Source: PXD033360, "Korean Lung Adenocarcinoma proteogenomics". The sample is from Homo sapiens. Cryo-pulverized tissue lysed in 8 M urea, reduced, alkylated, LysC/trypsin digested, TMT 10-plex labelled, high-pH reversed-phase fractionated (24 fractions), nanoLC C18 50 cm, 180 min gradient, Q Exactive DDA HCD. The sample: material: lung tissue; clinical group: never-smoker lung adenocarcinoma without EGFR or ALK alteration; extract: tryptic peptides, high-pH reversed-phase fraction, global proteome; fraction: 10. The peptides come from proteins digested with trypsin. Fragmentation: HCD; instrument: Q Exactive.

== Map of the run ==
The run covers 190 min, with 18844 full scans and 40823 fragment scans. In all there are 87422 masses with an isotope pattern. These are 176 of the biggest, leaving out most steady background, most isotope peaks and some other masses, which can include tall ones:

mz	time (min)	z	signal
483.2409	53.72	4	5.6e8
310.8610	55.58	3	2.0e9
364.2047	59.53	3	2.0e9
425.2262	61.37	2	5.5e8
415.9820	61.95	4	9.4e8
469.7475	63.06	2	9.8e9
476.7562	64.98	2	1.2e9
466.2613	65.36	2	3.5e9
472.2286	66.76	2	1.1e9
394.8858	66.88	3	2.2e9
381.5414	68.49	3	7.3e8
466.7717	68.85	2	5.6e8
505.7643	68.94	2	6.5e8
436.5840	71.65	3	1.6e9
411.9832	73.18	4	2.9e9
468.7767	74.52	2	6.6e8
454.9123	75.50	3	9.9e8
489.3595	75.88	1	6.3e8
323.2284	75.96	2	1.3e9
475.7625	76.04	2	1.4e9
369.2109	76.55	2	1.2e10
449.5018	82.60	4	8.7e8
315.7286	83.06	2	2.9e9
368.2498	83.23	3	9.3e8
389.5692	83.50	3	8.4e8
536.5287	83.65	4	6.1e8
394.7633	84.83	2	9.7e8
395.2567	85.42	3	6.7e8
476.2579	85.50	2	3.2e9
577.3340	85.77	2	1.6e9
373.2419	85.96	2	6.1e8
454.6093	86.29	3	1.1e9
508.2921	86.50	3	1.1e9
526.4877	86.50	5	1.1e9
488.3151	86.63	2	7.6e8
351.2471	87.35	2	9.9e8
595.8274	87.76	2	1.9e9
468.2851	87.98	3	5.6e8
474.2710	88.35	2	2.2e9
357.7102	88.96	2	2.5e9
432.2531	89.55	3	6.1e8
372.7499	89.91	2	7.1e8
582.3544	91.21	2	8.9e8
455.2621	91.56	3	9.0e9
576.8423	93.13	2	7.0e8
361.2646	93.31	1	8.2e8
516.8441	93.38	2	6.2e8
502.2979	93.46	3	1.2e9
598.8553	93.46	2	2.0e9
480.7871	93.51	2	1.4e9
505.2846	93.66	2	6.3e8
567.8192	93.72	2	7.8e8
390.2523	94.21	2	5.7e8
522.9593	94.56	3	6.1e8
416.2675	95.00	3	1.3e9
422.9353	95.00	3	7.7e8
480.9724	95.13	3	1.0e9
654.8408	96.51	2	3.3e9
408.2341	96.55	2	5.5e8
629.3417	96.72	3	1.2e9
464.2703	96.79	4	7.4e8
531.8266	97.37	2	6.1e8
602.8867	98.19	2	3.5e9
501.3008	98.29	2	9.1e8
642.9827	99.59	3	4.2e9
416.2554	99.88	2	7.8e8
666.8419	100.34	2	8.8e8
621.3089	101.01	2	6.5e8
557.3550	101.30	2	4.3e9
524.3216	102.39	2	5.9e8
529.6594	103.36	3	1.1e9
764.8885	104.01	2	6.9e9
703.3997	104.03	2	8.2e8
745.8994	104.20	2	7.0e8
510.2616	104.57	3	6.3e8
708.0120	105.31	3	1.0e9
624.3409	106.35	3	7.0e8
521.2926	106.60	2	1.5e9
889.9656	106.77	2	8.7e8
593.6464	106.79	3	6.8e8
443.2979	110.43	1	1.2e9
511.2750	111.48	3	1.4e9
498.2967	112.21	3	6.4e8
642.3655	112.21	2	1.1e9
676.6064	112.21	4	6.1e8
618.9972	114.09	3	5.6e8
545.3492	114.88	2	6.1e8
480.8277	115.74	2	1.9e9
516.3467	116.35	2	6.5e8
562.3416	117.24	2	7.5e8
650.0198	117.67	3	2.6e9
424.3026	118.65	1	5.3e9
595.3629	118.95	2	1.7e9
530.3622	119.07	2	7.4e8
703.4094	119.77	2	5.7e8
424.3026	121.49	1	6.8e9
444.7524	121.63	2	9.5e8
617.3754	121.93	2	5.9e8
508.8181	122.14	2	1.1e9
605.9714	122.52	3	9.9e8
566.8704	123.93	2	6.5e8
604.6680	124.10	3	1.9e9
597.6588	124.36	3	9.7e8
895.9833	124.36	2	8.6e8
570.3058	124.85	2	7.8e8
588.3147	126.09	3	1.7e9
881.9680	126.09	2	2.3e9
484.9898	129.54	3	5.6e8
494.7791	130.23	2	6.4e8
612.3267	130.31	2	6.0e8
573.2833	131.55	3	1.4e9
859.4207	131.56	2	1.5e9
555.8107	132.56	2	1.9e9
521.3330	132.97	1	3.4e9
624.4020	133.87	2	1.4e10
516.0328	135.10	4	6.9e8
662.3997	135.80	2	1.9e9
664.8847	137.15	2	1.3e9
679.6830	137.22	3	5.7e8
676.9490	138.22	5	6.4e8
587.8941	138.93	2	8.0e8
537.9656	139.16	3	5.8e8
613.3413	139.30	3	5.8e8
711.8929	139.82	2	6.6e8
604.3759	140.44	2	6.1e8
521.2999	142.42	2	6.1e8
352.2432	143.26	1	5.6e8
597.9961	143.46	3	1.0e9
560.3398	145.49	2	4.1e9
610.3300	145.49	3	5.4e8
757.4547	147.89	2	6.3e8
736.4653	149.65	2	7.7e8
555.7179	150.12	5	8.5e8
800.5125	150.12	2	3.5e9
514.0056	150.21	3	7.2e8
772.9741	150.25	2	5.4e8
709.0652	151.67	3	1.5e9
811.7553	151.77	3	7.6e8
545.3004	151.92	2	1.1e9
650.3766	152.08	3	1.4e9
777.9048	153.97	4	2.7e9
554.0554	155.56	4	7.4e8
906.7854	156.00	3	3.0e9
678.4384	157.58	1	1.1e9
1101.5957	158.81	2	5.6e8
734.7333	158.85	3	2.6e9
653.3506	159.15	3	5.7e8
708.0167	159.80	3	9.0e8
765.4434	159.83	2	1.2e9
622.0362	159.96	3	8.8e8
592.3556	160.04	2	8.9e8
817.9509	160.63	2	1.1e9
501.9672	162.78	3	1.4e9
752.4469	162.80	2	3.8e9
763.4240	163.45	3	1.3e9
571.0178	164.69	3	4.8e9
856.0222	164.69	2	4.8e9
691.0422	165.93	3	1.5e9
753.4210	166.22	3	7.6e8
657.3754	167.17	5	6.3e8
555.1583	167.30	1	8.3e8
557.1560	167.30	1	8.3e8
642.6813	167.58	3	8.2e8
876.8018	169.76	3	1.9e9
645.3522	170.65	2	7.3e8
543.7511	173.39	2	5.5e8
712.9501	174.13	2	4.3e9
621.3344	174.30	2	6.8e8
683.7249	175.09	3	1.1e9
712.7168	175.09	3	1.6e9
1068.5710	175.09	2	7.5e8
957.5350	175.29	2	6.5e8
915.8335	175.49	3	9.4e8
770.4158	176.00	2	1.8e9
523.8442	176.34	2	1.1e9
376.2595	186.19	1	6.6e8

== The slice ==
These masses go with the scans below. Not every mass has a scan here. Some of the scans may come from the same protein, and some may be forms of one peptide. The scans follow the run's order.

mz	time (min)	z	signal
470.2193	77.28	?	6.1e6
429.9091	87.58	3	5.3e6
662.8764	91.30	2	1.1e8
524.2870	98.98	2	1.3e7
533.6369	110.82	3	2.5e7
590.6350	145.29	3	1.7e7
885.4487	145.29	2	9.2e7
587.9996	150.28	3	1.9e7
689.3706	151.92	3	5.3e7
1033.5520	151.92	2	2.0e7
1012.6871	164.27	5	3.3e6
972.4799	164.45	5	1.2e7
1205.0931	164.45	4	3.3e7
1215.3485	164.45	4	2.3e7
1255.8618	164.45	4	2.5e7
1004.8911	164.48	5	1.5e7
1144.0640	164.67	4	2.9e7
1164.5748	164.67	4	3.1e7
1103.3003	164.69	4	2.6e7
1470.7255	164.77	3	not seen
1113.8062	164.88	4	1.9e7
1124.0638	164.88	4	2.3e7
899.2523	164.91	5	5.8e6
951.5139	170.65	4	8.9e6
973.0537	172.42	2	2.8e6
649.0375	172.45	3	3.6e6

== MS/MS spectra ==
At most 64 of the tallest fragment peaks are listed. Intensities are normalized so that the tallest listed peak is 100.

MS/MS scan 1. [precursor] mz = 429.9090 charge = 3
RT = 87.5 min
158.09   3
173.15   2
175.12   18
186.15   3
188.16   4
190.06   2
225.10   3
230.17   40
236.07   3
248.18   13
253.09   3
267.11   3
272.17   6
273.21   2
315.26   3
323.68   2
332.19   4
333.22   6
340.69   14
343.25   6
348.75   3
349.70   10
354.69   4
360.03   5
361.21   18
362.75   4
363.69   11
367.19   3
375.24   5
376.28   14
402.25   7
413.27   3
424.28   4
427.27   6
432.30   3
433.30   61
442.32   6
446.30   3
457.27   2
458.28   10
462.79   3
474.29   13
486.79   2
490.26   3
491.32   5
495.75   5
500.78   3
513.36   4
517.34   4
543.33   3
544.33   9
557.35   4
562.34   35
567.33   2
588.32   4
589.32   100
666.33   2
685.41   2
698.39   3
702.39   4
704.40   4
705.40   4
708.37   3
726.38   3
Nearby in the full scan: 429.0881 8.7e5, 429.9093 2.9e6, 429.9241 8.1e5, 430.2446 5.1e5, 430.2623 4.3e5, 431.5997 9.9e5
Peptide call: [TMT6plex]-MLDHEGK[TMT6plex] [99%]
Annotated peaks: 376.28 = y1, 433.30 = y2, 562.34 = y3, 361.21 = b1, 474.29 = b2, 589.32 = b3, 726.38 = b4, 363.69 = b4^2, 544.33 = y3-H2O, 708.37 = b4-H2O, 354.69 = b4-H2O^2, 333.22 = a1, 446.30 = a2, 698.39 = a4, 225.10 = int. DH-CO, 253.09 = int. DH, 267.11 = int. HE, 230.17 = tag ion

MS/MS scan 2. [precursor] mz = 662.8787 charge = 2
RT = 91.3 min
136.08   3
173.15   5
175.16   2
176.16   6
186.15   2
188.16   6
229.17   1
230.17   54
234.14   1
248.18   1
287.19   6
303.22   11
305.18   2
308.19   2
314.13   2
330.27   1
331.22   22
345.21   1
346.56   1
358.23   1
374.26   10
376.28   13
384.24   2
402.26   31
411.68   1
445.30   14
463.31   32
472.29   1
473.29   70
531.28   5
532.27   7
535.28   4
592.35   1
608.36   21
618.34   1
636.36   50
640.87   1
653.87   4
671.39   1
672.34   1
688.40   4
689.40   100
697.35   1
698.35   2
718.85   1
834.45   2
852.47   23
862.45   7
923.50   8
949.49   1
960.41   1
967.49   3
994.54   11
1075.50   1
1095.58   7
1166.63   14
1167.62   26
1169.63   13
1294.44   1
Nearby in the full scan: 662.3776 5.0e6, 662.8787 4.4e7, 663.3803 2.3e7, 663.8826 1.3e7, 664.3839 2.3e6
Peptide call: [TMT6plex]-TAAYPESK[TMT6plex] [99%]
Annotated peaks: 376.28 = y1, 463.31 = y2, 592.35 = y3, 689.40 = y4, 345.21 = y4^2, 852.47 = y5, 923.50 = y6, 994.54 = y7, 331.22 = b1, 402.26 = b2, 473.29 = b3, 636.36 = b4, 862.45 = b6, 949.49 = b7, 671.39 = y4-H2O, 834.45 = y5-H2O, 384.24 = b2-H2O, 618.34 = b4-H2O, 303.22 = a1, 374.26 = a2, 445.30 = a3, 608.36 = a4, 653.87 = p-H2O^2, 314.13 = int. PES, 136.08 = immonium Y, 230.17 = tag ion

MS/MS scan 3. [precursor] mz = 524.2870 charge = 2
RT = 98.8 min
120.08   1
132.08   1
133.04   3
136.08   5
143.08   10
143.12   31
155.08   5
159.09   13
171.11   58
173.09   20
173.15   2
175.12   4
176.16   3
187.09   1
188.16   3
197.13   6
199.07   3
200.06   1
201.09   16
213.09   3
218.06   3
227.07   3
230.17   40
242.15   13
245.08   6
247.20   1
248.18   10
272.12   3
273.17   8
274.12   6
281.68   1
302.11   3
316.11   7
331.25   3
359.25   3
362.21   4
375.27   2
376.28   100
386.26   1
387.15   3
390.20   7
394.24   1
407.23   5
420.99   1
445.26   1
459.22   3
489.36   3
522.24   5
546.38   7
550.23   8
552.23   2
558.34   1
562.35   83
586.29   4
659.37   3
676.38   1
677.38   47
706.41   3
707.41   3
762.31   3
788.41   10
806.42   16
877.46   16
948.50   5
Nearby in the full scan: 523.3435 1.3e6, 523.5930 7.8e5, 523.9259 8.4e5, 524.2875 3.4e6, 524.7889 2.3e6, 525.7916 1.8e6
Peptide call: VAAEDWK[TMT6plex] [99%]
Annotated peaks: 376.28 = y1, 562.35 = y2, 677.38 = y3, 806.42 = y4, 877.46 = y5, 948.50 = y6, 171.11 = b2, 242.15 = b3, 359.25 = y1-NH3, 659.37 = y3-H2O, 788.41 = y4-H2O, 143.12 = a2, 143.08 = int. AA, 173.09 = int. AE-CO, 201.09 = int. AE, 227.07 = int. ED-H2O, 245.08 = int. ED, 272.12 = int. AAE, 274.12 = int. DW-CO, 302.11 = int. DW, 316.11 = int. AED, 387.15 = int. AAED, 159.09 = immonium W, 230.17 = tag ion

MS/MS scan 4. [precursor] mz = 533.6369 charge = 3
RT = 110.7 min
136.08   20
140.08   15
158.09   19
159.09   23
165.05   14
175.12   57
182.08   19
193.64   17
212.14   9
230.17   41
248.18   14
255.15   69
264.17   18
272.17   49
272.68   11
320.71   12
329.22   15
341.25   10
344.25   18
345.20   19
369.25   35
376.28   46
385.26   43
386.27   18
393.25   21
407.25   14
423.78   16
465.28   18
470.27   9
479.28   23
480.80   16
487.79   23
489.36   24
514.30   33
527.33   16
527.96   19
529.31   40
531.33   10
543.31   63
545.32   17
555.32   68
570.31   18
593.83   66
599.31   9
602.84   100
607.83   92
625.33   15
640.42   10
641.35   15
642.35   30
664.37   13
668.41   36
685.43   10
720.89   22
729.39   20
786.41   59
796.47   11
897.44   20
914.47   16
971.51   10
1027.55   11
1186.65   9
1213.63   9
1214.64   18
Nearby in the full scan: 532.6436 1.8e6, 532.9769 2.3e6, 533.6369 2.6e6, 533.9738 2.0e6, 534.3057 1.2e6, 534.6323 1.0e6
Peptide call: [TMT6plex]-RWLQGSQELPR [99%]
Annotated peaks: 175.12 = y1, 272.17 = y2, 385.26 = y3, 514.30 = y4, 642.35 = y5, 729.39 = y6, 786.41 = y7, 914.47 = y8, 1027.55 = y9, 1213.63 = y10, 386.27 = b1, 193.64 = b1^2, 685.43 = b3, 407.25 = b4^2, 479.28 = b6^2, 543.31 = b7^2, 1214.64 = b8, 607.83 = b8^2, 664.37 = b9^2, 158.09 = y1-NH3, 255.15 = y2-NH3, 625.33 = y5-NH3, 897.44 = y8-NH3, 555.32 = b2-NH3, 668.41 = b3-NH3, 796.47 = b4-NH3, 470.27 = b6-H2O^2, 599.31 = b8-NH3^2, 1186.65 = a8, 527.96 = p-NH3^3, 159.09 = immonium W, 230.17 = tag ion

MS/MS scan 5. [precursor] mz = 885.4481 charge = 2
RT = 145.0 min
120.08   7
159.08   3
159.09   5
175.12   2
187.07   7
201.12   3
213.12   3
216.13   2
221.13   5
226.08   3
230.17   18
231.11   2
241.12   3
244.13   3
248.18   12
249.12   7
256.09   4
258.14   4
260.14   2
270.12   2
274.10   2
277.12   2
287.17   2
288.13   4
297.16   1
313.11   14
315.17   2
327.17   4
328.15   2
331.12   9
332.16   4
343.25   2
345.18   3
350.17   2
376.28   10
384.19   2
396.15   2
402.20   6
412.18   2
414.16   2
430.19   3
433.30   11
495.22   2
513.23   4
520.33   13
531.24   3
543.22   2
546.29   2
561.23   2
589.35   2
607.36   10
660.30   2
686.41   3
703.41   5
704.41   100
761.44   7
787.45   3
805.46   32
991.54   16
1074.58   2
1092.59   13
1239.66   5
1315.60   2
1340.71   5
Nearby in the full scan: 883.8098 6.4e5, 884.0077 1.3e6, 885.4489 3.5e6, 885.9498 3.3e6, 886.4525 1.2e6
Peptide call: DASGVTFTWTPSSGK[TMT6plex] [99%]
Annotated peaks: 376.28 = y1, 433.30 = y2, 520.33 = y3, 607.36 = y4, 704.41 = y5, 805.46 = y6, 991.54 = y7, 1092.59 = y8, 1239.66 = y9, 1340.71 = y10, 187.07 = b2, 274.10 = b3, 331.12 = b4, 430.19 = b5, 531.24 = b6, 589.35 = y4-H2O, 686.41 = y5-H2O, 787.45 = y6-H2O, 1074.58 = y8-H2O, 256.09 = b3-H2O, 313.11 = b4-H2O, 412.18 = b5-H2O, 513.23 = b6-H2O, 660.30 = b7-H2O, 159.08 = a2, 402.20 = a5, 201.12 = int. VT, 221.13 = int. TF-CO, 231.11 = int. TF-H2O, 244.13 = int. SGV, 249.12 = int. TF, 258.14 = int. GVT, 260.14 = int. TW-CO, 270.12 = int. TW-H2O, 288.13 = int. TW, 315.17 = int. ASGV, 332.16 = int. TFT-H2O, 345.18 = int. SGVT, 350.17 = int. TFT, 120.08 = immonium F, 159.09 = immonium W, 230.17 = tag ion

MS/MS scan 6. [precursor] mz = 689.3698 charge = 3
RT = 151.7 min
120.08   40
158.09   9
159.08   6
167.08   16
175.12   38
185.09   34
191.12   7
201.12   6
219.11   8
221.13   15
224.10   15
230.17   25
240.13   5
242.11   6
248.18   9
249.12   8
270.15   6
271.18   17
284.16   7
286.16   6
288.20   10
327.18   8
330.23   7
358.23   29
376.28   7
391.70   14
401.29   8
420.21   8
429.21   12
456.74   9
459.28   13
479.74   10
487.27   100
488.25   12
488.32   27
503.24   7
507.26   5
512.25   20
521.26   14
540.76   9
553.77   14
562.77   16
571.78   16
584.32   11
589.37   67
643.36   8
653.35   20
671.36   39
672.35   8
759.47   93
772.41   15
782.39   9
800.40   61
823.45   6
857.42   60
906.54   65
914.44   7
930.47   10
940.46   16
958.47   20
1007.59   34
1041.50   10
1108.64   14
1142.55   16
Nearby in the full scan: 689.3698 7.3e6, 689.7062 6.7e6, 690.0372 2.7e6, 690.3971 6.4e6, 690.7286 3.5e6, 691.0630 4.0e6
Peptide call: [TMT6plex]-QEPSQ[Deamidated]GTTTFAVTSILR [99%]
Annotated peaks: 175.12 = y1, 288.20 = y2, 401.29 = y3, 488.32 = y4, 589.37 = y5, 759.47 = y7, 906.54 = y8, 1007.59 = y9, 1108.64 = y10, 358.23 = b1, 487.27 = b2, 584.32 = b3, 671.36 = b4, 800.40 = b5, 857.42 = b6, 958.47 = b7, 158.09 = y1-NH3, 271.18 = y2-NH3, 653.35 = b4-H2O, 782.39 = b5-H2O, 940.46 = b7-H2O, 1041.50 = b8-H2O, 1142.55 = b9-H2O, 330.23 = a1, 459.28 = a2, 643.36 = a4, 772.41 = a5, 930.47 = a7, 159.08 = int. GT, 167.08 = int. PS-H2O, 185.09 = int. PS, 191.12 = int. FA-CO, 201.12 = int. VT, 219.11 = int. FA, 221.13 = int. TF-CO, 249.12 = int. TF, 120.08 = immonium F, 230.17 = tag ion

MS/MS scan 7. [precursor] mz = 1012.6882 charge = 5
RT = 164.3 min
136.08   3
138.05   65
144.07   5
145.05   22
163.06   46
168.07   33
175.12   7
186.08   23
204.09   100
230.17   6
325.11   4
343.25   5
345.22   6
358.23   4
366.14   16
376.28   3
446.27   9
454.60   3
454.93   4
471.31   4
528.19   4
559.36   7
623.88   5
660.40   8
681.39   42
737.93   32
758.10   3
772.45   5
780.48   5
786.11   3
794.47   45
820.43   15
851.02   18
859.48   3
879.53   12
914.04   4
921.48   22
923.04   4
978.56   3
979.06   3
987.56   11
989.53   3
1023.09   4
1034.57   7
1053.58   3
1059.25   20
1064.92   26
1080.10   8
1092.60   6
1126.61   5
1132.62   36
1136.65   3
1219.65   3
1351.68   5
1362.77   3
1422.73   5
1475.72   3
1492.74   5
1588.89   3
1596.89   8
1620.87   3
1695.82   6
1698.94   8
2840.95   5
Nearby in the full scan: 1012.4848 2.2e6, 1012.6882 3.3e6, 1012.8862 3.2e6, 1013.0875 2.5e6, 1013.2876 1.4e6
Peptide call: [TMT6plex]-LSLHRPALEDLLLGSEAN[Glycan:HexNAc2Hex9]LTC[Carbamidomethyl]TLTGLR picked at isotope +2 [90%]
Annotated peaks: 175.12 = y1, 345.22 = y3, 446.27 = y4, 559.36 = y5, 660.40 = y6, 820.43 = y7, 921.48 = y8, 1034.57 = y9, 1219.65 = y11, 1492.74 = y14, 343.25 = b1, 623.88 = b9^2, 681.39 = b10^2, 454.60 = b10^3, 737.93 = b11^2, 794.47 = b12^2, 851.02 = b13^2, 879.53 = b14^2, 923.04 = b15^2, 987.56 = b16^2, 1023.09 = b17^2, 1080.10 = b18^2, 1136.65 = b19^2, 758.10 = b19^3, 1475.72 = y14-NH3, 914.04 = b15-H2O^2, 978.56 = b16-H2O^2, 138.05 = ox HexNAc fragment, 144.07 = ox HexNAc fragment, 168.07 = ox HexNAc-2H2O, 186.08 = ox HexNAc-H2O, 204.09 = ox HexNAc, 366.14 = ox HexHexNAc, 528.19 = ox Hex2HexNAc, 1064.92 = Y0^3, 1132.62 = Y1^3, 1596.89 = Y0^2, 230.17 = tag ion, 454.93 = b10^3 M+1, 979.06 = b16-H2O^2 M+1

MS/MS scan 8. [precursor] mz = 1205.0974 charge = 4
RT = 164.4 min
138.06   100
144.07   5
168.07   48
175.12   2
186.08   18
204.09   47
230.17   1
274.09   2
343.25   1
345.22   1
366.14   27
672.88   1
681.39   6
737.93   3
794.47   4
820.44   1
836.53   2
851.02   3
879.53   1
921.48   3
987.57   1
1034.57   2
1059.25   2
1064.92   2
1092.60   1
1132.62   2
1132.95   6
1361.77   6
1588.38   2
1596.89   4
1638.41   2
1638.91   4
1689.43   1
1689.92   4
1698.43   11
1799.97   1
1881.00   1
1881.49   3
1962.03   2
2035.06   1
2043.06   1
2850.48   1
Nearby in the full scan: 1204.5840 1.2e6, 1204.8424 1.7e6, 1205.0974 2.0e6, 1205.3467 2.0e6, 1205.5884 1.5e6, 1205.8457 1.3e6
Peptide call: [TMT6plex]-LSLHRPALEDLLLGSEAN[Glycan:HexNAc4Hex5]LTC[Carbamidomethyl]TLTGLR picked at isotope +2 [90%]
Annotated peaks: 175.12 = y1, 345.22 = y3, 820.44 = y7, 921.48 = y8, 1034.57 = y9, 343.25 = b1, 836.53 = b5, 1361.77 = b10, 681.39 = b10^2, 737.93 = b11^2, 794.47 = b12^2, 851.02 = b13^2, 879.53 = b14^2, 987.57 = b16^2, 672.88 = b10-NH3^2, 138.06 = ox HexNAc fragment, 144.07 = ox HexNAc fragment, 168.07 = ox HexNAc-2H2O, 186.08 = ox HexNAc-H2O, 204.09 = ox HexNAc, 366.14 = ox HexHexNAc, 1064.92 = Y0^3, 1132.62 = Y1^3, 1596.89 = Y0^2, 1698.43 = Y1^2, 1799.97 = Y2^2, 1881.00 = Y3^2, 1962.03 = Y4^2, 2043.06 = Y5^2, 230.17 = tag ion, 1132.95 = Y1^3 M+1, 1881.49 = Y3^2 M+1

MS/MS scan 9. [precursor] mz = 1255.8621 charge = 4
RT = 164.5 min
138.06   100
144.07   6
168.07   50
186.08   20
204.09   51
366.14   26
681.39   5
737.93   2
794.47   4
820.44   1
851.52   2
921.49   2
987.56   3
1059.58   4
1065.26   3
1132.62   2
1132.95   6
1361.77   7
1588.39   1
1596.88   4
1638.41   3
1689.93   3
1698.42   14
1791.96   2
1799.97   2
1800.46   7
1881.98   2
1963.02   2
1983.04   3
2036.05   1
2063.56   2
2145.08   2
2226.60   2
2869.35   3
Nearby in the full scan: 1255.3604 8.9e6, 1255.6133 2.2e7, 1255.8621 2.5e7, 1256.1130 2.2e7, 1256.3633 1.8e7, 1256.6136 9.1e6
Peptide call: [TMT6plex]-LSLHRPALEDLLLGSEAN[Glycan:HexNAc5Hex5]LTC[Carbamidomethyl]TLTGLR picked at isotope +2 [90%]
Annotated peaks: 820.44 = y7, 921.49 = y8, 1361.77 = b10, 681.39 = b10^2, 737.93 = b11^2, 794.47 = b12^2, 987.56 = b16^2, 138.06 = ox HexNAc fragment, 144.07 = ox HexNAc fragment, 168.07 = ox HexNAc-2H2O, 186.08 = ox HexNAc-H2O, 204.09 = ox HexNAc, 366.14 = ox HexHexNAc, 1132.62 = Y1^3, 1596.88 = Y0^2, 1698.42 = Y1^2, 1799.97 = Y2^2, 1132.95 = Y1^3 M+1, 1800.46 = Y2^2 M+1

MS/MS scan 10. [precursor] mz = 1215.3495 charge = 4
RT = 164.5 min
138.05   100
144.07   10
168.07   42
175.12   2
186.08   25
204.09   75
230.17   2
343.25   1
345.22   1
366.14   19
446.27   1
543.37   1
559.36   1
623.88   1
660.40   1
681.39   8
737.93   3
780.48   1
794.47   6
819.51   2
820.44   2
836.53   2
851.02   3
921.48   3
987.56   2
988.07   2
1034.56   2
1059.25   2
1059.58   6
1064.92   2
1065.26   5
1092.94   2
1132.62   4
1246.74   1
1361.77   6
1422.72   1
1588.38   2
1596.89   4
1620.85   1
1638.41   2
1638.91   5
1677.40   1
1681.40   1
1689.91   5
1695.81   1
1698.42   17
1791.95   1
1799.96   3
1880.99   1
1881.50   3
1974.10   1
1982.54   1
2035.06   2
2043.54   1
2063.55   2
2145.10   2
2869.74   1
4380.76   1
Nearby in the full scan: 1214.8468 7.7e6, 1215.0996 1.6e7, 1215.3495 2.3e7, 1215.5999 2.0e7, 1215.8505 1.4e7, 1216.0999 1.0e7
Peptide call: [TMT6plex]-LSLHRPALEDLLLGSEAN[Glycan:HexNAc5Hex4]LTC[Carbamidomethyl]TLTGLR picked at isotope +2 [90%]
Annotated peaks: 175.12 = y1, 345.22 = y3, 446.27 = y4, 559.36 = y5, 660.40 = y6, 820.44 = y7, 921.48 = y8, 1034.56 = y9, 343.25 = b1, 543.37 = b3, 836.53 = b5, 1246.74 = b9, 623.88 = b9^2, 1361.77 = b10, 681.39 = b10^2, 737.93 = b11^2, 794.47 = b12^2, 851.02 = b13^2, 987.56 = b16^2, 819.51 = b5-NH3, 138.05 = ox HexNAc fragment, 144.07 = ox HexNAc fragment, 168.07 = ox HexNAc-2H2O, 186.08 = ox HexNAc-H2O, 204.09 = ox HexNAc, 366.14 = ox HexHexNAc, 1064.92 = Y0^3, 1132.62 = Y1^3, 1596.89 = Y0^2, 1698.42 = Y1^2, 1799.96 = Y2^2, 1880.99 = Y3^2, 230.17 = tag ion, 988.07 = b16^2 M+1, 1065.26 = Y0^3 M+1, 1881.50 = Y3^2 M+1

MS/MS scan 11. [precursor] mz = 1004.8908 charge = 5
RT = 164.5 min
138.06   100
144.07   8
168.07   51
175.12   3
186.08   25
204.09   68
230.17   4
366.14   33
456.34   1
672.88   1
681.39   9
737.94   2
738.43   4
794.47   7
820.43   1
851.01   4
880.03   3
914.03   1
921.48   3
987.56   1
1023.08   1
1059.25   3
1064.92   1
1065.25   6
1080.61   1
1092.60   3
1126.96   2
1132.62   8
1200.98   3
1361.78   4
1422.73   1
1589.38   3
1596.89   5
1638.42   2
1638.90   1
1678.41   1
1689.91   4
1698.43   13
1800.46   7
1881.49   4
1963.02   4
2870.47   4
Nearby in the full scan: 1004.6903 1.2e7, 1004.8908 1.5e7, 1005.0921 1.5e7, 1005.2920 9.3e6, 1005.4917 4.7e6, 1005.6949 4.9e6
Peptide call: [TMT6plex]-LSLHRPALEDLLLGSEAN[Glycan:HexNAc5Hex5]LTC[Carbamidomethyl]TLTGLR picked at isotope +2 [90%]
Annotated peaks: 175.12 = y1, 820.43 = y7, 921.48 = y8, 1361.78 = b10, 681.39 = b10^2, 737.94 = b11^2, 794.47 = b12^2, 851.01 = b13^2, 987.56 = b16^2, 1023.08 = b17^2, 672.88 = b10-NH3^2, 914.03 = b15-H2O^2, 138.06 = ox HexNAc fragment, 144.07 = ox HexNAc fragment, 168.07 = ox HexNAc-2H2O, 186.08 = ox HexNAc-H2O, 204.09 = ox HexNAc, 366.14 = ox HexHexNAc, 1064.92 = Y0^3, 1132.62 = Y1^3, 1596.89 = Y0^2, 1698.43 = Y1^2, 230.17 = tag ion, 1065.25 = Y0^3 M+1

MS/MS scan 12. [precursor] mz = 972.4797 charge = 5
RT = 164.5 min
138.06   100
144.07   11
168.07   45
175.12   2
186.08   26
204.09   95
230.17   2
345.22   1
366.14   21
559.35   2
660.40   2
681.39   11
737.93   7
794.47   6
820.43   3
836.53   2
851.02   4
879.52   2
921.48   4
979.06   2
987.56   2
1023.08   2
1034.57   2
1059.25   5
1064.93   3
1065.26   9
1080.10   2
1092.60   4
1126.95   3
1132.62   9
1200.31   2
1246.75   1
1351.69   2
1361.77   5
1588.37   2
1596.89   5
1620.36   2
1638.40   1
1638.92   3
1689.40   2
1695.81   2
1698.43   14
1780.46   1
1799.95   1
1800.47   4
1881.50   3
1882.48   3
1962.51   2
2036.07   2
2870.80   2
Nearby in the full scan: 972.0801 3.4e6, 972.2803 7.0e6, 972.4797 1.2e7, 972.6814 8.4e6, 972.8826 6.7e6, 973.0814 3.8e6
Peptide call: [TMT6plex]-LSLHRPALEDLLLGSEAN[Glycan:HexNAc5Hex4]LTC[Carbamidomethyl]TLTGLR picked at isotope +2 [90%]
Annotated peaks: 175.12 = y1, 345.22 = y3, 559.35 = y5, 660.40 = y6, 820.43 = y7, 921.48 = y8, 1034.57 = y9, 836.53 = b5, 1246.75 = b9, 1361.77 = b10, 681.39 = b10^2, 737.93 = b11^2, 794.47 = b12^2, 851.02 = b13^2, 879.52 = b14^2, 987.56 = b16^2, 1023.08 = b17^2, 1080.10 = b18^2, 979.06 = b16-NH3^2, 138.06 = ox HexNAc fragment, 144.07 = ox HexNAc fragment, 168.07 = ox HexNAc-2H2O, 186.08 = ox HexNAc-H2O, 204.09 = ox HexNAc, 366.14 = ox HexHexNAc, 1064.93 = Y0^3, 1132.62 = Y1^3, 1200.31 = Y2^3, 1596.89 = Y0^2, 1698.43 = Y1^2, 1799.95 = Y2^2, 230.17 = tag ion, 1065.26 = Y0^3 M+1

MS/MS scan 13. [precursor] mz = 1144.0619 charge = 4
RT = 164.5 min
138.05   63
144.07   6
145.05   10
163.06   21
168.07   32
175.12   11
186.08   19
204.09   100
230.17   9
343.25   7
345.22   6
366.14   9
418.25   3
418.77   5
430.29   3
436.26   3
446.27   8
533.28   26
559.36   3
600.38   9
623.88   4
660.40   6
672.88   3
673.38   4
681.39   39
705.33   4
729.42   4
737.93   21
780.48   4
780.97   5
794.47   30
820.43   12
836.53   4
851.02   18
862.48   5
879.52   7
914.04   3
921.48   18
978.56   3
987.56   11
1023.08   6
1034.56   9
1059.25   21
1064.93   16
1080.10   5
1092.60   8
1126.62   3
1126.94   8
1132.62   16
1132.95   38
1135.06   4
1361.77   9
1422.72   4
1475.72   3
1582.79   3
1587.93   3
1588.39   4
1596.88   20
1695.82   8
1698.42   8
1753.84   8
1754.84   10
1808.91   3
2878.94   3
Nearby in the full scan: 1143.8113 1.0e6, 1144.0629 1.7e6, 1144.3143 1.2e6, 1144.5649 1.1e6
Peptide call: [TMT6plex]-LSLHRPALEDLLLGSEAN[Glycan:HexNAc2Hex6]LTC[Carbamidomethyl]TLTGLR picked at isotope +2 [90%]
Annotated peaks: 175.12 = y1, 345.22 = y3, 446.27 = y4, 559.36 = y5, 660.40 = y6, 820.43 = y7, 921.48 = y8, 1034.56 = y9, 343.25 = b1, 430.29 = b2, 836.53 = b5, 418.77 = b5^2, 623.88 = b9^2, 1361.77 = b10, 681.39 = b10^2, 737.93 = b11^2, 1587.93 = b12, 794.47 = b12^2, 851.02 = b13^2, 879.52 = b14^2, 987.56 = b16^2, 1023.08 = b17^2, 1080.10 = b18^2, 1475.72 = y14-NH3, 672.88 = b10-NH3^2, 729.42 = b11-NH3^2, 914.04 = b15-H2O^2, 978.56 = b16-H2O^2, 138.05 = ox HexNAc fragment, 144.07 = ox HexNAc fragment, 168.07 = ox HexNAc-2H2O, 186.08 = ox HexNAc-H2O, 204.09 = ox HexNAc, 366.14 = ox HexHexNAc, 1064.93 = Y0^3, 1132.62 = Y1^3, 1596.88 = Y0^2, 1698.42 = Y1^2, 230.17 = tag ion, 673.38 = b10-NH3^2 M+1, 1132.95 = Y1^3 M+1

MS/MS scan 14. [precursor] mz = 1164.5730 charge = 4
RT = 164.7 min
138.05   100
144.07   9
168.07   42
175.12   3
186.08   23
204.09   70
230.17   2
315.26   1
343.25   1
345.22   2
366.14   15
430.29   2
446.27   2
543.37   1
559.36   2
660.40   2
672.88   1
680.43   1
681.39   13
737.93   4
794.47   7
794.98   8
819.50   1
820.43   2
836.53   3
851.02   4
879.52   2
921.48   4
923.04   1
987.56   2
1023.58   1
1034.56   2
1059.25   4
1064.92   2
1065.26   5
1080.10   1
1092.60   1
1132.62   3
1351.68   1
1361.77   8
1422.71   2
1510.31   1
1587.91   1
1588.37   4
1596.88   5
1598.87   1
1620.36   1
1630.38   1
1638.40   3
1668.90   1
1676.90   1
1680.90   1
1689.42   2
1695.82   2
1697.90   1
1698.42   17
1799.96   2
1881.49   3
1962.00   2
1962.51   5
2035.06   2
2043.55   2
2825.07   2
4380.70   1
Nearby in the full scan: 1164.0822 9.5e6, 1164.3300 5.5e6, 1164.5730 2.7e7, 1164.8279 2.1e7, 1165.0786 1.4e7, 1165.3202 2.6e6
Peptide call: [TMT6plex]-LSLHRPALEDLLLGSEAN[Glycan:HexNAc4Hex4]LTC[Carbamidomethyl]TLTGLR picked at isotope +2 [90%]
Annotated peaks: 175.12 = y1, 345.22 = y3, 446.27 = y4, 559.36 = y5, 660.40 = y6, 820.43 = y7, 921.48 = y8, 1034.56 = y9, 343.25 = b1, 430.29 = b2, 543.37 = b3, 680.43 = b4, 836.53 = b5, 1361.77 = b10, 681.39 = b10^2, 737.93 = b11^2, 794.47 = b12^2, 851.02 = b13^2, 879.52 = b14^2, 923.04 = b15^2, 987.56 = b16^2, 1080.10 = b18^2, 819.50 = b5-NH3, 672.88 = b10-NH3^2, 315.26 = a1, 138.05 = ox HexNAc fragment, 144.07 = ox HexNAc fragment, 168.07 = ox HexNAc-2H2O, 186.08 = ox HexNAc-H2O, 204.09 = ox HexNAc, 366.14 = ox HexHexNAc, 1064.92 = Y0^3, 1132.62 = Y1^3, 1596.88 = Y0^2, 1698.42 = Y1^2, 1799.96 = Y2^2, 1962.00 = Y4^2, 230.17 = tag ion, 794.98 = b12^2 M+1, 1065.26 = Y0^3 M+1, 1962.51 = Y4^2 M+1

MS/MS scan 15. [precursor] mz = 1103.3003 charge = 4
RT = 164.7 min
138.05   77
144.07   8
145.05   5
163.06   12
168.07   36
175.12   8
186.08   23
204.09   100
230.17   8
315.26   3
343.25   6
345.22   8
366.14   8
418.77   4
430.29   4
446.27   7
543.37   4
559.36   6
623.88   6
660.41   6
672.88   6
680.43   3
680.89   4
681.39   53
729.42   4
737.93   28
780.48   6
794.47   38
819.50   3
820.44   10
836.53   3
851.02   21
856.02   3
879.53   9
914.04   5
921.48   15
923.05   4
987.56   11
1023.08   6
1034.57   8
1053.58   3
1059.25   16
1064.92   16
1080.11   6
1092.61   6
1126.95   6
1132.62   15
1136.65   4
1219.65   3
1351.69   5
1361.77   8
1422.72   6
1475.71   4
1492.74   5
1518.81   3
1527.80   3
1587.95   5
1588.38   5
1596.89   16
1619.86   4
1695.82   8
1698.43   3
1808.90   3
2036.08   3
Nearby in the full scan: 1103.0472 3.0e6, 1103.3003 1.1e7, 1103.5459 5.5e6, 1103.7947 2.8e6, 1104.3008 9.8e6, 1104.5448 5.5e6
Peptide call: [TMT6plex]-LSLHRPALEDLLLGSEAN[Glycan:HexNAc2Hex5]LTC[Carbamidomethyl]TLTGLR picked at isotope +1 [90%]
Annotated peaks: 175.12 = y1, 345.22 = y3, 446.27 = y4, 559.36 = y5, 660.41 = y6, 820.44 = y7, 921.48 = y8, 1034.57 = y9, 1219.65 = y11, 1492.74 = y14, 343.25 = b1, 430.29 = b2, 543.37 = b3, 680.43 = b4, 836.53 = b5, 418.77 = b5^2, 623.88 = b9^2, 1361.77 = b10, 681.39 = b10^2, 737.93 = b11^2, 1587.95 = b12, 794.47 = b12^2, 851.02 = b13^2, 879.53 = b14^2, 923.05 = b15^2, 987.56 = b16^2, 1023.08 = b17^2, 1080.11 = b18^2, 1136.65 = b19^2, 1475.71 = y14-NH3, 819.50 = b5-NH3, 672.88 = b10-NH3^2, 729.42 = b11-NH3^2, 914.04 = b15-H2O^2, 315.26 = a1, 138.05 = ox HexNAc fragment, 144.07 = ox HexNAc fragment, 168.07 = ox HexNAc-2H2O, 186.08 = ox HexNAc-H2O, 204.09 = ox HexNAc, 366.14 = ox HexHexNAc, 1064.92 = Y0^3, 1132.62 = Y1^3, 1596.89 = Y0^2, 1698.43 = Y1^2, 230.17 = tag ion

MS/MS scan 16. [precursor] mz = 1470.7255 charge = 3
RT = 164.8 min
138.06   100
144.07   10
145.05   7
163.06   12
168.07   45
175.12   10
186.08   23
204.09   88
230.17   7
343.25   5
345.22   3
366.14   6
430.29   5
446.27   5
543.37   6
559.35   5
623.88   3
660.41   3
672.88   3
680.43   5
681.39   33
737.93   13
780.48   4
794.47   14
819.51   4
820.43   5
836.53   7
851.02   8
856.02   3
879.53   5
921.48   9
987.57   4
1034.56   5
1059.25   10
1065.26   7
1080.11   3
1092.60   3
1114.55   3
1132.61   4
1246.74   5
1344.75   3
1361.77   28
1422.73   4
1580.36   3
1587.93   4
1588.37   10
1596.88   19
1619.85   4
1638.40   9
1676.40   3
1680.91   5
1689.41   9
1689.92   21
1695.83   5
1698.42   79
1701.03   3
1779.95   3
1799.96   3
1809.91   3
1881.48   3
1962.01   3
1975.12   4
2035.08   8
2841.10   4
Peptide call: [TMT6plex]-LSLHRPALEDLLLGSEAN[Glycan:HexNAc2Hex5]LTC[Carbamidomethyl]TLTGLR picked at isotope +1 [90%]
Annotated peaks: 175.12 = y1, 345.22 = y3, 446.27 = y4, 559.35 = y5, 660.41 = y6, 820.43 = y7, 921.48 = y8, 1034.56 = y9, 343.25 = b1, 430.29 = b2, 543.37 = b3, 680.43 = b4, 836.53 = b5, 1246.74 = b9, 623.88 = b9^2, 1361.77 = b10, 681.39 = b10^2, 737.93 = b11^2, 1587.93 = b12, 794.47 = b12^2, 1701.03 = b13, 851.02 = b13^2, 879.53 = b14^2, 987.57 = b16^2, 1080.11 = b18^2, 819.51 = b5-NH3, 1344.75 = b10-NH3, 672.88 = b10-NH3^2, 138.06 = ox HexNAc fragment, 144.07 = ox HexNAc fragment, 168.07 = ox HexNAc-2H2O, 186.08 = ox HexNAc-H2O, 204.09 = ox HexNAc, 366.14 = ox HexHexNAc, 1132.61 = Y1^3, 1596.88 = Y0^2, 1698.42 = Y1^2, 1799.96 = Y2^2, 1962.01 = Y4^2, 230.17 = tag ion

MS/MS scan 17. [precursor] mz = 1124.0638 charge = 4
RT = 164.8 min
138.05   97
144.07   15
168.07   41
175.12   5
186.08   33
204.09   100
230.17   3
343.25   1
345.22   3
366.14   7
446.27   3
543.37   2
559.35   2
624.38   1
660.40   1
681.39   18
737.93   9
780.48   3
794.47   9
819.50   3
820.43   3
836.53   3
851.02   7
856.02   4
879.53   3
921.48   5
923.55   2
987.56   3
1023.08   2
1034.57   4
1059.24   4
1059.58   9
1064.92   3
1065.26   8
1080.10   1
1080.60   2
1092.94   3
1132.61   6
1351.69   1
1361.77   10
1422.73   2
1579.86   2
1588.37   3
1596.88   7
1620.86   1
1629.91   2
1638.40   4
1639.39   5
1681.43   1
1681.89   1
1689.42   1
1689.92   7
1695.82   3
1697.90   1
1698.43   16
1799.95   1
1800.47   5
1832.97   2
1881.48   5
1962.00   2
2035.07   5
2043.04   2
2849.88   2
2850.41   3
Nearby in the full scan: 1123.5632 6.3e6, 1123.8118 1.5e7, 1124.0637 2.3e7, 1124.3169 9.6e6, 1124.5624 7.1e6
Peptide call: [TMT6plex]-LSLHRPALEDLLLGSEAN[Glycan:HexNAc4Hex3]LTC[Carbamidomethyl]TLTGLR picked at isotope +2 [90%]
Annotated peaks: 175.12 = y1, 345.22 = y3, 446.27 = y4, 559.35 = y5, 660.40 = y6, 820.43 = y7, 921.48 = y8, 1034.57 = y9, 343.25 = b1, 543.37 = b3, 836.53 = b5, 1361.77 = b10, 681.39 = b10^2, 737.93 = b11^2, 794.47 = b12^2, 851.02 = b13^2, 879.53 = b14^2, 987.56 = b16^2, 1023.08 = b17^2, 1080.10 = b18^2, 819.50 = b5-NH3, 138.05 = ox HexNAc fragment, 144.07 = ox HexNAc fragment, 168.07 = ox HexNAc-2H2O, 186.08 = ox HexNAc-H2O, 204.09 = ox HexNAc, 366.14 = ox HexHexNAc, 1064.92 = Y0^3, 1132.61 = Y1^3, 1596.88 = Y0^2, 1698.43 = Y1^2, 1799.95 = Y2^2, 2043.04 = Y5^2, 230.17 = tag ion, 1065.26 = Y0^3 M+1, 1080.60 = b18^2 M+1, 1800.47 = Y2^2 M+1

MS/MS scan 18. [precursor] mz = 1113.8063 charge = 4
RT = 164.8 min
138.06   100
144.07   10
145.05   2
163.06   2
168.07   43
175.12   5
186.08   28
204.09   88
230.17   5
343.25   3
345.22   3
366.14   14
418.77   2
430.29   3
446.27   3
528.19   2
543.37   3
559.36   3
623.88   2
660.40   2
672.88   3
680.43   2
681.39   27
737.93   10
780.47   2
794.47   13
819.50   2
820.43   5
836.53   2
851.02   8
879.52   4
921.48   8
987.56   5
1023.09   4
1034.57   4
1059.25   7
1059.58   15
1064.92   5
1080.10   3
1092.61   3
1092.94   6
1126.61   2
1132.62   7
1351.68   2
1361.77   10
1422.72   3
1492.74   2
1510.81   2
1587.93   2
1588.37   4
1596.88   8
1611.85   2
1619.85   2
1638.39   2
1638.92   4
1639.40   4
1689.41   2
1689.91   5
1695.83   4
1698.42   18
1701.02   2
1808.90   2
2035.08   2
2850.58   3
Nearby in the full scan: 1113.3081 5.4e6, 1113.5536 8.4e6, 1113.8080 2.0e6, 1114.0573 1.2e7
Peptide call: [TMT6plex]-LSLHRPALEDLLLGSEAN[Glycan:HexNAc3Hex4]LTC[Carbamidomethyl]TLTGLR picked at isotope +2 [90%]
Annotated peaks: 175.12 = y1, 345.22 = y3, 446.27 = y4, 559.36 = y5, 660.40 = y6, 820.43 = y7, 921.48 = y8, 1034.57 = y9, 1492.74 = y14, 343.25 = b1, 430.29 = b2, 543.37 = b3, 680.43 = b4, 836.53 = b5, 418.77 = b5^2, 623.88 = b9^2, 1361.77 = b10, 681.39 = b10^2, 737.93 = b11^2, 1587.93 = b12, 794.47 = b12^2, 1701.02 = b13, 851.02 = b13^2, 879.52 = b14^2, 987.56 = b16^2, 1023.09 = b17^2, 1080.10 = b18^2, 819.50 = b5-NH3, 672.88 = b10-NH3^2, 138.06 = ox HexNAc fragment, 144.07 = ox HexNAc fragment, 168.07 = ox HexNAc-2H2O, 186.08 = ox HexNAc-H2O, 204.09 = ox HexNAc, 366.14 = ox HexHexNAc, 528.19 = ox Hex2HexNAc, 1064.92 = Y0^3, 1132.62 = Y1^3, 1596.88 = Y0^2, 1698.42 = Y1^2, 230.17 = tag ion

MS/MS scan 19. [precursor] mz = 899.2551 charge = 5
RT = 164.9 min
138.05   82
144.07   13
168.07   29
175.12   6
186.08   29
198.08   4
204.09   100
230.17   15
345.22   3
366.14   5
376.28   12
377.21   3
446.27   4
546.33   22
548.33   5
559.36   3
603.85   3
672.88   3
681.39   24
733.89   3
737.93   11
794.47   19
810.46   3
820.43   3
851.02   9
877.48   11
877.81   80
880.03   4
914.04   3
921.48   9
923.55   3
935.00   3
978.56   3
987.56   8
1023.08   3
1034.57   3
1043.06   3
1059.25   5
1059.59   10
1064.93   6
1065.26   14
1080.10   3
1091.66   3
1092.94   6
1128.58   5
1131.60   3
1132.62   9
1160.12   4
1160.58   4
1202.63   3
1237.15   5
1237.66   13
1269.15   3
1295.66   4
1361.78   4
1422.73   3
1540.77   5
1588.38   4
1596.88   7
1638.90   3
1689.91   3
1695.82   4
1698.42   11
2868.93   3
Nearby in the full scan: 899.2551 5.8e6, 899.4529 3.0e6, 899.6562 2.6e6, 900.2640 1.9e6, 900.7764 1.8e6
Peptide call: [TMT6plex]-LSLHRPALEDLLLGSEAN[Glycan:HexNAc4Hex3]LTC[Carbamidomethyl]TLTGLR picked at isotope +1 [90%]
Annotated peaks: 175.12 = y1, 345.22 = y3, 446.27 = y4, 559.36 = y5, 820.43 = y7, 921.48 = y8, 1034.57 = y9, 1361.78 = b10, 681.39 = b10^2, 737.93 = b11^2, 794.47 = b12^2, 851.02 = b13^2, 987.56 = b16^2, 1023.08 = b17^2, 1080.10 = b18^2, 672.88 = b10-NH3^2, 914.04 = b15-H2O^2, 978.56 = b16-H2O^2, 138.05 = ox HexNAc fragment, 144.07 = ox HexNAc fragment, 168.07 = ox HexNAc-2H2O, 186.08 = ox HexNAc-H2O, 204.09 = ox HexNAc, 366.14 = ox HexHexNAc, 1064.93 = Y0^3, 1132.62 = Y1^3, 1596.88 = Y0^2, 1698.42 = Y1^2, 230.17 = tag ion, 1065.26 = Y0^3 M+1

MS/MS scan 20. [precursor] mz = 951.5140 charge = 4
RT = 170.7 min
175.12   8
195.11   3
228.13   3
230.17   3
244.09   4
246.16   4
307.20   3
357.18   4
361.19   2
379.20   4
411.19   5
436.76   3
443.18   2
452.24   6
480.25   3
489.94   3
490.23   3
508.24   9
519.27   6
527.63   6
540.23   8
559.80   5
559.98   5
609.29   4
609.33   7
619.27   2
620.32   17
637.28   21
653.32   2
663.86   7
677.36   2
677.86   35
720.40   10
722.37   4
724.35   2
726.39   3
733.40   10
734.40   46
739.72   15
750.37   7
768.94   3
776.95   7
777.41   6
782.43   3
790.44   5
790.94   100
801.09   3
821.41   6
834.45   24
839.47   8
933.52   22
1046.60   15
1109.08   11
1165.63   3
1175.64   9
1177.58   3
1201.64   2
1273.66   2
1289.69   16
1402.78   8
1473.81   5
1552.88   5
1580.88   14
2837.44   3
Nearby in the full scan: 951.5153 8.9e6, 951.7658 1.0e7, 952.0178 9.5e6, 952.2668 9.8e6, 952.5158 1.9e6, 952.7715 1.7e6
Peptide call: [TMT6plex]-SGNTFRPEVHLLPPPSEELALNELVTLTC[Carbamidomethyl]LAR [99%]
Annotated peaks: 175.12 = y1, 246.16 = y2, 519.27 = y4, 620.32 = y5, 733.40 = y6, 834.45 = y7, 933.52 = y8, 1046.60 = y9, 1175.64 = y10, 1289.69 = y11, 1402.78 = y12, 1473.81 = y13, 559.80 = b8^2, 609.33 = b9^2, 677.86 = b10^2, 452.24 = b10^3, 734.40 = b11^2, 489.94 = b11^3, 1580.88 = b12, 790.94 = b12^2, 527.63 = b12^3, 839.47 = b13^2, 559.98 = b13^3, 1109.08 = b18^2, 739.72 = b18^3, 1165.63 = b19^2, 777.41 = b19^3, 801.09 = b20^3, 782.43 = b12-NH3^2, 1552.88 = a12, 195.11 = int. PP, 228.13 = int. LN, 244.09 = int. NE, 357.18 = int. LNE, 379.20 = int. PPPS, 411.19 = int. PPSE, 443.18 = int. PSEE, 508.24 = int. PPPSE, 540.23 = int. PPSEE, 637.28 = int. PPPSEE, 653.32 = int. PPSEEL, 230.17 = tag ion

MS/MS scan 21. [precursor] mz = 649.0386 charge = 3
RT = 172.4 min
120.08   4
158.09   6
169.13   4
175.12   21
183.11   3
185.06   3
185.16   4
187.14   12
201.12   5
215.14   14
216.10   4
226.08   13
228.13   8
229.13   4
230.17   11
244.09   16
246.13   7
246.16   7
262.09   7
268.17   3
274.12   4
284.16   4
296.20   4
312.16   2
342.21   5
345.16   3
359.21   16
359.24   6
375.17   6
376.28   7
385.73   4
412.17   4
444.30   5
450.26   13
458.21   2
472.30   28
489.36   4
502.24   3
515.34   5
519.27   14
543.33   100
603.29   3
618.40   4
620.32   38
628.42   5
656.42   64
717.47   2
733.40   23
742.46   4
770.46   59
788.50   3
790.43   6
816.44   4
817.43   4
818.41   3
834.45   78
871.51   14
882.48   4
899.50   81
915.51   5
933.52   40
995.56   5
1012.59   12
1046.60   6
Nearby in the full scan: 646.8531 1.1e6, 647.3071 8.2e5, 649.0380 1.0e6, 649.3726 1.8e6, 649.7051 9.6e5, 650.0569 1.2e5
Relative to scan 20, this peptide measures about 1857.93 Da lighter. The peaks in common include that scan's y1, y2, y4, y5, y6, y7, y8 and y9.
Peptide call: [TMT6plex]-ELALNELVTLTC[Carbamidomethyl]LAR [99%]
Annotated peaks: 175.12 = y1, 246.16 = y2, 359.24 = y3, 519.27 = y4, 620.32 = y5, 733.40 = y6, 834.45 = y7, 933.52 = y8, 1046.60 = y9, 359.21 = b1, 472.30 = b2, 543.33 = b3, 656.42 = b4, 770.46 = b5, 899.50 = b6, 1012.59 = b7, 158.09 = y1-NH3, 229.13 = y2-NH3, 342.21 = y3-NH3, 502.24 = y4-NH3, 603.29 = y5-NH3, 816.44 = y7-H2O, 817.43 = y7-NH3, 915.51 = y8-H2O, 882.48 = b6-NH3, 995.56 = b7-NH3, 444.30 = a2, 515.34 = a3, 628.42 = a4, 742.46 = a5, 871.51 = a6, 183.11 = int. VT-H2O, 187.14 = int. TL-CO, 201.12 = int. VT, 215.14 = int. TL, 216.10 = int. NE-CO, 226.08 = int. NE-H2O, 228.13 = int. LN, 244.09 = int. NE, 246.13 = int. C[Carbamidomethyl]L-CO, 262.09 = int. TC[Carbamidomethyl], 274.12 = int. C[Carbamidomethyl]L, 345.16 = int. C[Carbamidomethyl]LA, 375.17 = int. LTC[Carbamidomethyl], 230.17 = tag ion

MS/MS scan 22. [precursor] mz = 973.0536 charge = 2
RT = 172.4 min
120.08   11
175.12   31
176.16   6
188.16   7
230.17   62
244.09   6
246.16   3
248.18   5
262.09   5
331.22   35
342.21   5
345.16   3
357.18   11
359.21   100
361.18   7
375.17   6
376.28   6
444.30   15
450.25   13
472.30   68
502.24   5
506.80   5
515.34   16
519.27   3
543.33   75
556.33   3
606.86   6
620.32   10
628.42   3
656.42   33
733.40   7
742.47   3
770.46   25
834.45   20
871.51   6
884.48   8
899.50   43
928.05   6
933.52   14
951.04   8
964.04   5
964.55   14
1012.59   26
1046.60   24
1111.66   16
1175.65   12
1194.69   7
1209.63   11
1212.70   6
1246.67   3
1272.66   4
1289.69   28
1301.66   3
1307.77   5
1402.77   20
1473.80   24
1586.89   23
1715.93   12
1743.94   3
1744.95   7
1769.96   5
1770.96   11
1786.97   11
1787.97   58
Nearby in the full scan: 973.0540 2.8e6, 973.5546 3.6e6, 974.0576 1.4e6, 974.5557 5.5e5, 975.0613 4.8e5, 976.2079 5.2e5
The same neutral mass as scan 21, at another charge and at about the same time. Recurring here: that scan's y1, y2, y4, y5, y6, y7, y8 and y9.
Peptide call: [TMT6plex]-ELALNELVTLTC[Carbamidomethyl]LAR [99%]
Annotated peaks: 175.12 = y1, 246.16 = y2, 519.27 = y4, 620.32 = y5, 733.40 = y6, 834.45 = y7, 933.52 = y8, 1046.60 = y9, 1175.65 = y10, 1289.69 = y11, 1402.77 = y12, 1473.80 = y13, 359.21 = b1, 472.30 = b2, 543.33 = b3, 656.42 = b4, 770.46 = b5, 899.50 = b6, 1012.59 = b7, 1111.66 = b8, 1212.70 = b9, 342.21 = y3-NH3, 502.24 = y4-NH3, 1272.66 = y11-NH3, 1194.69 = b9-H2O, 1307.77 = b10-H2O, 331.22 = a1, 444.30 = a2, 515.34 = a3, 628.42 = a4, 742.47 = a5, 871.51 = a6, 964.04 = p-H2O^2, 964.55 = p-NH3^2, 244.09 = int. NE, 262.09 = int. TC[Carbamidomethyl], 345.16 = int. C[Carbamidomethyl]LA, 357.18 = int. LNE, 375.17 = int. LTC[Carbamidomethyl], 230.17 = tag ion

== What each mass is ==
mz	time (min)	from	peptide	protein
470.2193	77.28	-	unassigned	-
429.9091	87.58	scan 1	[TMT6plex]-MLDHEGK[TMT6plex]	ISY1
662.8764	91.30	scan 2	[TMT6plex]-TAAYPESK[TMT6plex]	IGHA1
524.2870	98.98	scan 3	VAAEDWK[TMT6plex]	IGHA1 (or a close relative)
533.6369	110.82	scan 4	[TMT6plex]-RWLQGSQELPR	IGHA1 (or a close relative)
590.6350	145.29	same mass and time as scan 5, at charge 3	DASGVTFTWTPSSGK[TMT6plex]	IGHA1
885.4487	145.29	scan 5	DASGVTFTWTPSSGK[TMT6plex]	IGHA1
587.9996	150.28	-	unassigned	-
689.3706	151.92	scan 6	[TMT6plex]-QEPSQ[Deamidated]GTTTFAVTSILR	IGHA1
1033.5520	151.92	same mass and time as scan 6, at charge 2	[TMT6plex]-QEPSQ[Deamidated]GTTTFAVTSILR	IGHA1
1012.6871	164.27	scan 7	[TMT6plex]-LSLHRPALEDLLLGSEAN[Glycan:HexNAc2Hex9]LTC[Carbamidomethyl]TLTGLR picked at isotope +2	IGHA1 (or a close relative)
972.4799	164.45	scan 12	[TMT6plex]-LSLHRPALEDLLLGSEAN[Glycan:HexNAc5Hex4]LTC[Carbamidomethyl]TLTGLR picked at isotope +2	IGHA1 (or a close relative)
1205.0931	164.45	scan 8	[TMT6plex]-LSLHRPALEDLLLGSEAN[Glycan:HexNAc4Hex5]LTC[Carbamidomethyl]TLTGLR picked at isotope +2	IGHA1 (or a close relative)
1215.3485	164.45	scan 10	[TMT6plex]-LSLHRPALEDLLLGSEAN[Glycan:HexNAc5Hex4]LTC[Carbamidomethyl]TLTGLR picked at isotope +2	IGHA1 (or a close relative)
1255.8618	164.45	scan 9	[TMT6plex]-LSLHRPALEDLLLGSEAN[Glycan:HexNAc5Hex5]LTC[Carbamidomethyl]TLTGLR picked at isotope +2	IGHA1 (or a close relative)
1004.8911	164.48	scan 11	[TMT6plex]-LSLHRPALEDLLLGSEAN[Glycan:HexNAc5Hex5]LTC[Carbamidomethyl]TLTGLR picked at isotope +2	IGHA1 (or a close relative)
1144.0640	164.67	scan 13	[TMT6plex]-LSLHRPALEDLLLGSEAN[Glycan:HexNAc2Hex6]LTC[Carbamidomethyl]TLTGLR picked at isotope +2	IGHA1 (or a close relative)
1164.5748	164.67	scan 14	[TMT6plex]-LSLHRPALEDLLLGSEAN[Glycan:HexNAc4Hex4]LTC[Carbamidomethyl]TLTGLR picked at isotope +2	IGHA1 (or a close relative)
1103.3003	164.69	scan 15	[TMT6plex]-LSLHRPALEDLLLGSEAN[Glycan:HexNAc2Hex5]LTC[Carbamidomethyl]TLTGLR picked at isotope +1	IGHA1 (or a close relative)
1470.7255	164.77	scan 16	[TMT6plex]-LSLHRPALEDLLLGSEAN[Glycan:HexNAc2Hex5]LTC[Carbamidomethyl]TLTGLR picked at isotope +1	IGHA1 (or a close relative)
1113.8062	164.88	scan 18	[TMT6plex]-LSLHRPALEDLLLGSEAN[Glycan:HexNAc3Hex4]LTC[Carbamidomethyl]TLTGLR picked at isotope +2	IGHA1 (or a close relative)
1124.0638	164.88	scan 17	[TMT6plex]-LSLHRPALEDLLLGSEAN[Glycan:HexNAc4Hex3]LTC[Carbamidomethyl]TLTGLR picked at isotope +2	IGHA1 (or a close relative)
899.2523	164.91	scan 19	[TMT6plex]-LSLHRPALEDLLLGSEAN[Glycan:HexNAc4Hex3]LTC[Carbamidomethyl]TLTGLR picked at isotope +1	IGHA1 (or a close relative)
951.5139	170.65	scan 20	[TMT6plex]-SGNTFRPEVHLLPPPSEELALNELVTLTC[Carbamidomethyl]LAR	IGHA1 (or a close relative)
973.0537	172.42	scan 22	[TMT6plex]-ELALNELVTLTC[Carbamidomethyl]LAR	IGHA1 (or a close relative)
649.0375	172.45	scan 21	[TMT6plex]-ELALNELVTLTC[Carbamidomethyl]LAR	IGHA1 (or a close relative)

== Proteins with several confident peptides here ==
- Scans 2, 3, 4, 5, 6, 7, 8, 9, 10, 11, 12, 13, 14, 15, 16, 17, 18, 19, 20, 21 and 22: 8 peptides of Immunoglobulin heavy constant alpha 1 (IGHA1, P01876). These scans cover residues 127-168, 205-212, 222-253, 263-273 and 283-306 of its 398 residues. 5 of the peptides could also come from a close relative.